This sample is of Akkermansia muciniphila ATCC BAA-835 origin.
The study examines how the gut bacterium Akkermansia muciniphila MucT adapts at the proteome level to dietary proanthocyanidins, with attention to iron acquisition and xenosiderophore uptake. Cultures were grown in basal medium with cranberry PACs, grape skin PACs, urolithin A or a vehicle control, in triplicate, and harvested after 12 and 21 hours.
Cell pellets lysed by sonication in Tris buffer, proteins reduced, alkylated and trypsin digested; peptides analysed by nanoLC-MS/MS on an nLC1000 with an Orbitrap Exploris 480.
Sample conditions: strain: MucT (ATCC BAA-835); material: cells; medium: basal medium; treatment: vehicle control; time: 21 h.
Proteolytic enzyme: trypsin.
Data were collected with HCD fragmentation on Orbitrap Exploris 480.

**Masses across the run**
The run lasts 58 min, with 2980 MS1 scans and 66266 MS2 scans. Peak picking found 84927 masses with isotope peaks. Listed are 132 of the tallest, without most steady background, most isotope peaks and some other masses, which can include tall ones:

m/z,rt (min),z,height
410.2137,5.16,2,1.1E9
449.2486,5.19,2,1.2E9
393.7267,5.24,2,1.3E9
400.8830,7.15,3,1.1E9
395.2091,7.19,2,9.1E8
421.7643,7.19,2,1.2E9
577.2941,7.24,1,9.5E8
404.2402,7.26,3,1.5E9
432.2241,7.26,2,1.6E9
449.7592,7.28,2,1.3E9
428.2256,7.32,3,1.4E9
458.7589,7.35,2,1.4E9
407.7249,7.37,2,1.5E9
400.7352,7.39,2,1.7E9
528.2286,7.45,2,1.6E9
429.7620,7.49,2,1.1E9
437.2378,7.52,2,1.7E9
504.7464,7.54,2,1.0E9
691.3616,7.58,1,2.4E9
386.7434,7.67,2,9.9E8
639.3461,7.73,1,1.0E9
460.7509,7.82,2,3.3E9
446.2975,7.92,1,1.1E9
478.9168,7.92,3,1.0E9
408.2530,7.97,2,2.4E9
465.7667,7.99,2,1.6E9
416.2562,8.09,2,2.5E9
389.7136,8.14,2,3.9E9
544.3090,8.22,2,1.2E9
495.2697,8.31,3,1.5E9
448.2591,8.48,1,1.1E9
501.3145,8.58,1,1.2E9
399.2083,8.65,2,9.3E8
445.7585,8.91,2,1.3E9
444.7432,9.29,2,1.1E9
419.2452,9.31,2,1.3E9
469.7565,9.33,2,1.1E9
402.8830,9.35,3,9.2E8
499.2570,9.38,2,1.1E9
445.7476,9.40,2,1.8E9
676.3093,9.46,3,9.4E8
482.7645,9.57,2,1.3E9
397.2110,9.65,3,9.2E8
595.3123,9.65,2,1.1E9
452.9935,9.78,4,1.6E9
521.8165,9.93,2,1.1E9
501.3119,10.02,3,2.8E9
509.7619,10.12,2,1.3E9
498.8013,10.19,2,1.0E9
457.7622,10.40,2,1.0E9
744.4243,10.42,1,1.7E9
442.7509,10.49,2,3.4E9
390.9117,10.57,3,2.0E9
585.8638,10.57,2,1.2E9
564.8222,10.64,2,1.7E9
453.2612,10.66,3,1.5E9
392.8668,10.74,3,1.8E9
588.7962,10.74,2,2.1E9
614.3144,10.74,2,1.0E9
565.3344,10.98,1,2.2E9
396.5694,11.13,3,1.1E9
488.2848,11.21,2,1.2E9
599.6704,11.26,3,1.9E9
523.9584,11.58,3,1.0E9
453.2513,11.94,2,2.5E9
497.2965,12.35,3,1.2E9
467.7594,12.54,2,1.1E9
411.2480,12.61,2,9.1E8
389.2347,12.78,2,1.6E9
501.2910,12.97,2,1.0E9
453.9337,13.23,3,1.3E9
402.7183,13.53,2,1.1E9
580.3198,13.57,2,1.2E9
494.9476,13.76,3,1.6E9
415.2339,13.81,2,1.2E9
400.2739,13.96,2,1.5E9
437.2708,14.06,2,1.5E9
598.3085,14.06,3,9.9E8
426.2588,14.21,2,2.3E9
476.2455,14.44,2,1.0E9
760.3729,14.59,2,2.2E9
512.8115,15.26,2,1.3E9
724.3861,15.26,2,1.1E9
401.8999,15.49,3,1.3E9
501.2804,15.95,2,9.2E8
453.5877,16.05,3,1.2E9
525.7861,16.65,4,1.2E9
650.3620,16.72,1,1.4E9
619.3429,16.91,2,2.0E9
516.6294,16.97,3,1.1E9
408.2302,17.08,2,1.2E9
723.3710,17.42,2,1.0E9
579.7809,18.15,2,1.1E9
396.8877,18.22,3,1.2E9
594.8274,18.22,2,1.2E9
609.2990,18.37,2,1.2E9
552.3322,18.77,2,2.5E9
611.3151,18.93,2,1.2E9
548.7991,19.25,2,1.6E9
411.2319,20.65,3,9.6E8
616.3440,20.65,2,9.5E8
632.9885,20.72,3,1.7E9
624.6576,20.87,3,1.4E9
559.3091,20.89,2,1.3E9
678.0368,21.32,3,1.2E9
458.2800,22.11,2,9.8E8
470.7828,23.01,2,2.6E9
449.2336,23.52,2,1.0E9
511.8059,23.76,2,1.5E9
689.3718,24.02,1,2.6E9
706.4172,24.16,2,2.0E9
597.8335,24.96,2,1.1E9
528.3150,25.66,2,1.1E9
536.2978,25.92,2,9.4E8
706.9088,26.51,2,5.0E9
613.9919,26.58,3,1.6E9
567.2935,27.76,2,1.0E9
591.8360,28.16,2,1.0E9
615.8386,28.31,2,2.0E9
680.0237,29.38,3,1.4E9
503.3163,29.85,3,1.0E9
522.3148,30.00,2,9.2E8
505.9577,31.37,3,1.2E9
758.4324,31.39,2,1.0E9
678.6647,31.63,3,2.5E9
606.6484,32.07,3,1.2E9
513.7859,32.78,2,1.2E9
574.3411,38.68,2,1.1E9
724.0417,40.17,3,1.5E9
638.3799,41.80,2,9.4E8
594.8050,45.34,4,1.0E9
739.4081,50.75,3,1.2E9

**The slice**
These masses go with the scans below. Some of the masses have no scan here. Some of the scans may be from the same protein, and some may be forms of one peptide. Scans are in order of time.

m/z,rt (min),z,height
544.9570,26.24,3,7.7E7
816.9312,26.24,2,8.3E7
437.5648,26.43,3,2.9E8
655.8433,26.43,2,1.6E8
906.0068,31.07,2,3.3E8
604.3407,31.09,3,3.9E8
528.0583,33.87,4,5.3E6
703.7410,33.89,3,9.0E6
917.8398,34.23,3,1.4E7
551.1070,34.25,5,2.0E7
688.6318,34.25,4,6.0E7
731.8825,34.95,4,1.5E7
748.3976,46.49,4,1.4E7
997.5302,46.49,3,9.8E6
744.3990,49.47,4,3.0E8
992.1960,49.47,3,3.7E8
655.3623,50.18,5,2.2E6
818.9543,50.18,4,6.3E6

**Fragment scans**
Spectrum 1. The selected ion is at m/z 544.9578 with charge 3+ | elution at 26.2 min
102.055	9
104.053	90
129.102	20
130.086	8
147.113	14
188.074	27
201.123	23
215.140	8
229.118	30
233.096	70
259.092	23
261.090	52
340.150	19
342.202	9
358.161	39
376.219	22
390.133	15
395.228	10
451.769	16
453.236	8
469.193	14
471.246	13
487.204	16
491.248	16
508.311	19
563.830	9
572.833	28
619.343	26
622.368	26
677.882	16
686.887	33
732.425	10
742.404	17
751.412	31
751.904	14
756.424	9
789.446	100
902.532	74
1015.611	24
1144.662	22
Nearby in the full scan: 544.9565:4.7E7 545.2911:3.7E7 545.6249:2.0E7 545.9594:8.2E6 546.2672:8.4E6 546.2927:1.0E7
Sequence: MEEVEIIGIKDTQK, secure, 99%
From: Elongation factor Tu (tuf, B2UQY9)
Fragment matches:
* 102.055 = E immonium
* 104.053 = M immonium
* 129.102 = y1-H2O
* 130.086 = y1-NH3
* 147.113 = y1
* 201.123 = internal EV-CO
* 229.118 = internal EV
* 233.096 = a2
* 259.092 = internal EE
* 261.090 = b2
* 340.150 = internal EEV-H2O
* 342.202 = internal VEI
* 358.161 = internal EEV
* 376.219 = y3
* 390.133 = b3
* 395.228 = y7^2
* 451.769 = y8^2
* 471.246 = internal EVEI
* 487.204 = internal EEVE
* 491.248 = y4
* 508.311 = y9^2
* 563.830 = y10-H2O^2
* 572.833 = y10^2
* 619.343 = y5
* 622.368 = y11^2
* 677.882 = y12-H2O^2
* 686.887 = y12^2
* 732.425 = y6
* 742.404 = y13-H2O^2
* 751.412 = y13^2
* 789.446 = y7
* 902.532 = y8
* 1015.611 = y9
* 1144.662 = y10

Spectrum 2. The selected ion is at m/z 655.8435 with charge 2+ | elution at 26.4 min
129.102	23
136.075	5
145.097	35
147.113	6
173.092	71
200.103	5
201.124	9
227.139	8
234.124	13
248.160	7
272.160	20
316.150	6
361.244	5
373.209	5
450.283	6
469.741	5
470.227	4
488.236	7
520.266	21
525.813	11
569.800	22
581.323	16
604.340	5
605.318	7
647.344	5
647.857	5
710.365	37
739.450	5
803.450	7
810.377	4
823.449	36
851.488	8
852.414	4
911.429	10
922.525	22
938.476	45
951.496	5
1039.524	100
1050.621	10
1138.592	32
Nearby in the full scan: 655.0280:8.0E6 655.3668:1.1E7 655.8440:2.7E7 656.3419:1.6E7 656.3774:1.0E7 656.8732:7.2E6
Sequence: TAVTDIEMFRK, secure, 99%
From: Elongation factor Tu (tuf, B2UQY9)
Fragment matches:
* 129.102 = y1-H2O
* 145.097 = a2
* 147.113 = y1
* 173.092 = b2
* 201.124 = internal VT
* 272.160 = b3
* 316.150 = internal VTD
* 373.209 = b4
* 450.283 = y3
* 469.741 = y7^2
* 470.227 = b5-H2O
* 488.236 = b5
* 520.266 = y8^2
* 569.800 = y9^2
* 581.323 = y4
* 605.318 = y10^2
* 710.365 = y5
* 823.449 = y6
* 938.476 = y7
* 1039.524 = y8
* 1138.592 = y9
Probable second peptide in the scan: NFKAEVYVLTK, 2+, precursor 656.37. Ions: y2 248.160, y3 361.244, y7 851.488, y8 922.525, b8 951.496, y9 1050.621

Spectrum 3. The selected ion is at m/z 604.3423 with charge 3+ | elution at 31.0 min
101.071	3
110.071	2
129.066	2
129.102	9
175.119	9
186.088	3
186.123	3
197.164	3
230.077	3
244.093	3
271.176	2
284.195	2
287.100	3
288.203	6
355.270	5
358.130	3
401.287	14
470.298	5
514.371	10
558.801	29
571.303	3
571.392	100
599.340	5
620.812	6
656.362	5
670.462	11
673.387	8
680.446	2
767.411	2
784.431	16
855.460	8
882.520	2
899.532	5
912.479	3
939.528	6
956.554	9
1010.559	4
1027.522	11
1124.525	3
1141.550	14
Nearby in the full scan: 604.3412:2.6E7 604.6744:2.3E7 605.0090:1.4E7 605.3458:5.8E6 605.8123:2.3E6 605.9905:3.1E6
Sequence: KLLDEGQAGDNVGLLLR, secure, 99%
From: Elongation factor Tu (tuf, B2UQY9)
Fragment matches:
* 101.071 = Q immonium
* 129.066 = internal AG
* 175.119 = y1
* 186.088 = internal GQ
* 230.077 = internal DN
* 244.093 = internal AGD
* 271.176 = y2-NH3
* 284.195 = internal GLL
* 287.100 = internal GDN
* 288.203 = y2
* 355.270 = b3
* 401.287 = y3
* 470.298 = b4
* 514.371 = y4
* 571.392 = y5
* 599.340 = b5
* 620.812 = b12^2
* 656.362 = b6
* 670.462 = y6
* 855.460 = b8
* 899.532 = y8
* 912.479 = b9
* 939.528 = y9-NH3
* 956.554 = y9
* 1010.559 = y10-NH3
* 1124.525 = b11-NH3
* 1141.550 = b11

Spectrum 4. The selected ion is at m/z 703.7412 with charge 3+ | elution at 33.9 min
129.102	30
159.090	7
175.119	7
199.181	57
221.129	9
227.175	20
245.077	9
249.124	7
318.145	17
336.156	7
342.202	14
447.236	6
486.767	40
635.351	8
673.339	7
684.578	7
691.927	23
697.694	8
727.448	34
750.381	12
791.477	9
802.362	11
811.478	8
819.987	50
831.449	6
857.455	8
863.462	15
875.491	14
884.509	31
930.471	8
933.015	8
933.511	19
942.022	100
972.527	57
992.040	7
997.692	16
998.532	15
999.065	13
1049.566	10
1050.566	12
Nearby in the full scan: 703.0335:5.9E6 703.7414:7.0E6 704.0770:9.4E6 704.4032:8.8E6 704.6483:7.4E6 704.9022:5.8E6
Sequence: LLDEGQAGDNVGLLLRGLKK, probable, 90%
From: Elongation factor Tu (tuf, B2UQY9)
Fragment matches:
* 129.102 = y1-H2O
* 199.181 = a2
* 227.175 = b2
* 245.077 = internal DE
* 342.202 = b3
* 691.927 = y13^2
* 727.448 = y14^2
* 791.477 = y15^2
* 811.478 = y16-NH3^2
* 819.987 = y16^2
* 884.509 = y17^2
* 933.015 = y18-H2O^2
* 933.511 = y18-NH3^2
* 942.022 = y18^2
* 997.692 = y9

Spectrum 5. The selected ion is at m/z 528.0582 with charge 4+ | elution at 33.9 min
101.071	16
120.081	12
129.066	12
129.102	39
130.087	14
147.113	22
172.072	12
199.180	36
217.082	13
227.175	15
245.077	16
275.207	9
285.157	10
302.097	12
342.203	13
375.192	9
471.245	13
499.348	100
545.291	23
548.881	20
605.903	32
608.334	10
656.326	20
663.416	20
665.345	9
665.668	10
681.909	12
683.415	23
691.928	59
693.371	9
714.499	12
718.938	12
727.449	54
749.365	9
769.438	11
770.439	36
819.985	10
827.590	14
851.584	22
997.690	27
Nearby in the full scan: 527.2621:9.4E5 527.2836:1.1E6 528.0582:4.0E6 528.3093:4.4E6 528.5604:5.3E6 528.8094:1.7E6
The same neutral mass as scan 4, in a different charge state and at about the same time. The peaks in common include that scan's b2, b3, y9, y13^2, y14^2 and y16^2.
Sequence: LLDEGQAGDNVGLLLRGLKK, secure, 99%
From: Elongation factor Tu (tuf, B2UQY9)
Fragment matches:
* 101.071 = Q immonium
* 129.066 = internal AG
* 129.102 = y1-H2O
* 130.087 = y1-NH3
* 147.113 = y1
* 199.180 = a2
* 217.082 = internal DE-CO
* 227.175 = b2
* 245.077 = internal DE
* 275.207 = y2
* 302.097 = internal DEG
* 342.203 = b3
* 471.245 = b4
* 499.348 = y9^2
* 548.881 = y10^2
* 605.903 = y11^2
* 656.326 = b6
* 663.416 = y12^2
* 683.415 = y13-NH3^2
* 691.928 = y13^2
* 714.499 = y6
* 718.938 = y14-NH3^2
* 727.449 = y14^2
* 819.985 = y16^2
* 827.590 = y7
* 997.690 = y9

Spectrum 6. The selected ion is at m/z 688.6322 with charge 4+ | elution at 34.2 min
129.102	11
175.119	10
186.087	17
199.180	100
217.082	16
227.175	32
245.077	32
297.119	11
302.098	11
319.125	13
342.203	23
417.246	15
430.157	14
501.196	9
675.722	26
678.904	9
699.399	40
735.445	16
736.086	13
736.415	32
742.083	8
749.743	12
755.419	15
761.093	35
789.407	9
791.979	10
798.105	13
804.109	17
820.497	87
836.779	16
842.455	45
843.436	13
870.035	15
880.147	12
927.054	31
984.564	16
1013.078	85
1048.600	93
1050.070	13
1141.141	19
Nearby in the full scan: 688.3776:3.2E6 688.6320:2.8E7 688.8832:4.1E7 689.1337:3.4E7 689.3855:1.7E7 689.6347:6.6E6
Against scan 5, the neutral mass is about 642.30 Da heavier. Recurring here: scan 5's b2 and b3. Shifted by that mass, divided by the ion's charge: that scan's y1 to 789.407 (y6 here), y9^2 to 820.497 (y14^2 here), y10^2 to 870.035 (y15^2 here), y11^2 to 927.054 (y16^2 here), y12^2 to 984.564 (y17^2 here).
Sequence: LLDEGQAGDNVGLLLRGLKKEDIER, secure, 99%
From: Elongation factor Tu (tuf, B2UQY9)
Fragment matches:
* 175.119 = y1
* 186.087 = internal GQ
* 199.180 = a2
* 217.082 = internal DE-CO
* 227.175 = b2
* 245.077 = internal DE
* 302.098 = internal DEG
* 342.203 = b3
* 417.246 = y3
* 430.157 = internal DEGQ
* 675.722 = y18^3
* 678.904 = y11^2
* 699.399 = y19^3
* 735.445 = y12^2
* 742.083 = y20^3
* 761.093 = y21^3
* 789.407 = y6
* 791.979 = y13^2
* 804.109 = y22^3
* 820.497 = y14^2
* 842.455 = y23^3
* 870.035 = y15^2
* 880.147 = y24^3
* 927.054 = y16^2
* 984.564 = y17^2
* 1013.078 = y18^2
* 1048.600 = y19^2
* 1141.141 = y21^2

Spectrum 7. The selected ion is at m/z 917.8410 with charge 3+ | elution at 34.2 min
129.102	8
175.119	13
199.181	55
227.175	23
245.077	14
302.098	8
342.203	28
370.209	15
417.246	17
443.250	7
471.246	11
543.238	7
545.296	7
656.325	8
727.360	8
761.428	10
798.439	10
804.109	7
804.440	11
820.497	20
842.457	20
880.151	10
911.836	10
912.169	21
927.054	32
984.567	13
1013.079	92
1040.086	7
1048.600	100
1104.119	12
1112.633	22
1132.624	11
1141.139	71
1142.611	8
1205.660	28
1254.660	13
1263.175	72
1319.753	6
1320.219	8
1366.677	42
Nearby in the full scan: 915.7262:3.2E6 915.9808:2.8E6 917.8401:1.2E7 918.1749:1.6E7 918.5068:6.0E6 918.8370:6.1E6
The same neutral mass as scan 6, in a different charge state and at about the same time. Recurring here: scan 6's y14^2, y16^2, y17^2, y18^2, y19^2, y21^2, y22^3 and y24^3.
Sequence: LLDEGQAGDNVGLLLRGLKKEDIER, probable, 90%
From: Elongation factor Tu (tuf, B2UQY9)
Fragment matches:
* 175.119 = y1
* 199.181 = a2
* 227.175 = b2
* 245.077 = internal DE
* 302.098 = internal DEG
* 342.203 = b3
* 417.246 = y3
* 443.250 = a4
* 471.246 = b4
* 656.325 = b6
* 727.360 = b7
* 804.109 = y22^3
* 804.440 = y22^3 isotope
* 820.497 = y14^2
* 880.151 = y24^3
* 911.836 = parent-H2O^3
* 912.169 = parent-NH3^3
* 927.054 = y16^2
* 984.567 = y17^2
* 1013.079 = y18^2
* 1040.086 = y19-NH3^2
* 1048.600 = y19^2
* 1104.119 = y20-NH3^2
* 1112.633 = y20^2
* 1132.624 = y21-NH3^2
* 1141.139 = y21^2
* 1205.660 = y22^2
* 1254.660 = y23-NH3^2
* 1263.175 = y23^2

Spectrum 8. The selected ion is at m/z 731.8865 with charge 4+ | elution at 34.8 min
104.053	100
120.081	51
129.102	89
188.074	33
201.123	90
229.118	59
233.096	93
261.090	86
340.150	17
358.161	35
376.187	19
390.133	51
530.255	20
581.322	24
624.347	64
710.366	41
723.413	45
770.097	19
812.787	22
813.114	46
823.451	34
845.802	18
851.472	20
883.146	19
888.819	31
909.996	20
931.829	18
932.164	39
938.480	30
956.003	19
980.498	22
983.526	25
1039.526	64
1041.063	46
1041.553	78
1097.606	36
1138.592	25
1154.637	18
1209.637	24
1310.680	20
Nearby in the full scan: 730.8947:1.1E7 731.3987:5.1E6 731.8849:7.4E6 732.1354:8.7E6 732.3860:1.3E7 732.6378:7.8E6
Compared with scan 1, the neutral mass is about 1291.67 Da heavier. Shared peaks include scan 1's b2 and b3. Shifted by that mass, divided by the ion's charge: scan 1's y7^2 to 1041.063 (y18^2 here), y8^2 to 1097.606 (y19^2 here).
Sequence: MEEVEIIGIKDTQKTAVTDIEMFRK, secure, 99%
From: Elongation factor Tu (tuf, B2UQY9)
Fragment matches:
* 104.053 = M immonium
* 120.081 = F immonium
* 129.102 = y1-H2O
* 201.123 = internal VT
* 229.118 = internal EV
* 233.096 = a2
* 261.090 = b2
* 340.150 = internal EEV-H2O
* 358.161 = internal EEV
* 390.133 = b3
* 581.322 = y4
* 710.366 = y5
* 812.787 = y21^3
* 813.114 = y21^3 isotope
* 823.451 = y6
* 845.802 = y22^3
* 888.819 = y23^3
* 931.829 = y24^3
* 932.164 = y24^3 isotope
* 938.480 = y7
* 956.003 = y16^2
* 1039.526 = y8
* 1041.063 = y18^2
* 1097.606 = y19^2
* 1138.592 = y9
* 1209.637 = y10
* 1310.680 = y11

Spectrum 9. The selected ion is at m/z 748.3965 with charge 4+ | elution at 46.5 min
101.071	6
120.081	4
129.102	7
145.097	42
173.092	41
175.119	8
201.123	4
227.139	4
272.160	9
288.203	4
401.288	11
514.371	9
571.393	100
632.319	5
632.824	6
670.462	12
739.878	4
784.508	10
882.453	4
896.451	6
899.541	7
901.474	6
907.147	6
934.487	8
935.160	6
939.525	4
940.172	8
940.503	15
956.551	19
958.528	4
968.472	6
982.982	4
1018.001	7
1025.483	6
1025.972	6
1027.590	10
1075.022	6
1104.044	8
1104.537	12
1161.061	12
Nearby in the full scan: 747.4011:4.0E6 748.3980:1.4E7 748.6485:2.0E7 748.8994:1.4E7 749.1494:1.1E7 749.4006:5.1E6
Compared with scan 3, this peptide measures about 1179.55 Da heavier. Shared peaks include scan 3's y1, y2, y3, y4, y5, y6, y8 and y9.
Sequence: TAVTDIEM(+15.99)FRKLLDEGQAGDNVGLLLR, probable, 90%
From: Elongation factor Tu (tuf, B2UQY9)
Fragment matches:
* 101.071 = Q immonium
* 120.081 = F immonium
* 145.097 = a2
* 173.092 = b2
* 175.119 = y1
* 201.123 = internal VT
* 272.160 = b3
* 288.203 = y2
* 401.288 = y3
* 514.371 = y4
* 571.393 = y5
* 670.462 = y6
* 784.508 = y7
* 899.541 = y8
* 907.147 = y24^3
* 939.525 = y9-NH3
* 940.172 = y25^3
* 940.503 = y25^3 isotope
* 956.551 = y9
* 1018.001 = b18^2
* 1027.590 = y10
* 1104.044 = b20^2
* 1104.537 = b20^2 isotope
* 1161.061 = b21^2

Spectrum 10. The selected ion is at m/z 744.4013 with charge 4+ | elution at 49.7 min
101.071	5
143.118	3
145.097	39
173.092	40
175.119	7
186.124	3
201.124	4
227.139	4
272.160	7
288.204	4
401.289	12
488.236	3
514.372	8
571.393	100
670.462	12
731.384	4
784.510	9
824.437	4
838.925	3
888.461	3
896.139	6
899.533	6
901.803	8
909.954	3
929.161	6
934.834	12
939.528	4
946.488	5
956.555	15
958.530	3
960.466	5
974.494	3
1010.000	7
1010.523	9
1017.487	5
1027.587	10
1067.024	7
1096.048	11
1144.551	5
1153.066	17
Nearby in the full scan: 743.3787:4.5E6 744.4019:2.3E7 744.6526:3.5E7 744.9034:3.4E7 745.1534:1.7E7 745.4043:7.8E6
Compared with scan 9, the neutral mass is about 15.98 Da lighter. The peaks in common include scan 9's y3, y4, y5, y6, y7, y8, y9 and y10. Moved by the same mass, divided by the ion's charge: that scan's b18^2 to 1010.000, b20^2 to 1096.048, b21^2 to 1153.066, y24^3 to 901.803, y25^3 to 934.834.
Sequence: TAVTDIEMFRKLLDEGQAGDNVGLLLR, secure, 99%
From: Elongation factor Tu (tuf, B2UQY9)
Fragment matches:
* 101.071 = Q immonium
* 145.097 = a2
* 173.092 = b2
* 175.119 = y1
* 201.124 = internal VT
* 272.160 = b3
* 288.204 = y2
* 401.289 = y3
* 488.236 = b5
* 514.372 = y4
* 571.393 = y5
* 670.462 = y6
* 784.510 = y7
* 899.533 = y8
* 901.803 = y24^3
* 934.834 = y25^3
* 939.528 = y9-NH3
* 956.555 = y9
* 958.530 = y26^3
* 974.494 = b17^2
* 1010.000 = b18^2
* 1027.587 = y10
* 1096.048 = b20^2
* 1144.551 = b21-NH3^2
* 1153.066 = b21^2

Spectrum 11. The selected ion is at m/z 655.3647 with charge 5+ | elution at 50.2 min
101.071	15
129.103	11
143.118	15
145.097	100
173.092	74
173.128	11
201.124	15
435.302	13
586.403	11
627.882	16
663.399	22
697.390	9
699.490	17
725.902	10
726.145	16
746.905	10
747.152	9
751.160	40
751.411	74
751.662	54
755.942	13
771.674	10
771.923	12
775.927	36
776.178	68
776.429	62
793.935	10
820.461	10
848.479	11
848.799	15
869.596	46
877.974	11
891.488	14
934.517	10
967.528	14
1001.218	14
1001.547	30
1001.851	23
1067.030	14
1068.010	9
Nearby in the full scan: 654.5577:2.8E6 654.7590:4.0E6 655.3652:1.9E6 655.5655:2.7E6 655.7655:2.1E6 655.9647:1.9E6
Compared with scan 10, the neutral mass is about 298.21 Da heavier. Shared peaks include that scan's b2. Shifted by that mass, divided by the ion's charge: scan 10's y2 to 586.403 (y5 here), y3 to 699.490 (y6 here), y5 to 869.596 (y8 here), y24^3 to 1001.218 (y27^3 here).
Sequence: TAVTDIEMFRKLLDEGQAGDNVGLLLRGLK, probable, 90%
From: Elongation factor Tu (tuf, B2UQY9)
Fragment matches:
* 101.071 = Q immonium
* 129.103 = y1-H2O
* 145.097 = a2
* 173.092 = b2
* 173.128 = internal VT-CO
* 201.124 = internal VT
* 435.302 = y8^2
* 586.403 = y5
* 627.882 = y12^2
* 663.399 = y13^2
* 699.490 = y6
* 751.411 = b13-NH3^2
* 755.942 = y15^2
* 820.461 = y16^2
* 848.479 = y23^3
* 869.596 = y8
* 877.974 = y17^2
* 891.488 = y24^3
* 934.517 = y18^2
* 967.528 = y26^3
* 1001.218 = y27^3
* 1001.547 = y27^3 isotope

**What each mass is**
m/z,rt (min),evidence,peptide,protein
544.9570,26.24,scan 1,MEEVEIIGIKDTQK,tuf
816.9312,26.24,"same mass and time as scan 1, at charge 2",MEEVEIIGIKDTQK,tuf
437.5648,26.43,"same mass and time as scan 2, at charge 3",TAVTDIEMFRK,tuf
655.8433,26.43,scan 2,TAVTDIEMFRK,tuf
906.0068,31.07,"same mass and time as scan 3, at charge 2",KLLDEGQAGDNVGLLLR,tuf
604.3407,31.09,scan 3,KLLDEGQAGDNVGLLLR,tuf
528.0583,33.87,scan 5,LLDEGQAGDNVGLLLRGLKK,tuf
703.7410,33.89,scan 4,LLDEGQAGDNVGLLLRGLKK,tuf
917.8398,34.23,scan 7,LLDEGQAGDNVGLLLRGLKKEDIER,tuf
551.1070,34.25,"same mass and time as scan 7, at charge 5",LLDEGQAGDNVGLLLRGLKKEDIER,tuf
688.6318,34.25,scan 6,LLDEGQAGDNVGLLLRGLKKEDIER,tuf
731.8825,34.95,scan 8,MEEVEIIGIKDTQKTAVTDIEMFRK,tuf
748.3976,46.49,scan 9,TAVTDIEM(+15.99)FRKLLDEGQAGDNVGLLLR,tuf
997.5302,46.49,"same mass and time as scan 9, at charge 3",TAVTDIEM(+15.99)FRKLLDEGQAGDNVGLLLR,tuf
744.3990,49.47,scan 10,TAVTDIEMFRKLLDEGQAGDNVGLLLR,tuf
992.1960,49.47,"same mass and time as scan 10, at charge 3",TAVTDIEMFRKLLDEGQAGDNVGLLLR,tuf
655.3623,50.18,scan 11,TAVTDIEMFRKLLDEGQAGDNVGLLLRGLK,tuf
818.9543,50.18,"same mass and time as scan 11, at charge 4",TAVTDIEMFRKLLDEGQAGDNVGLLLRGLK,tuf

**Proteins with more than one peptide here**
- Scans 1, 2, 3, 4, 5, 6, 7, 8, 9, 10 and 11: 8 peptides of Elongation factor Tu (tuf, B2UQY9). These scans cover residues 240-289 of its 394 residues.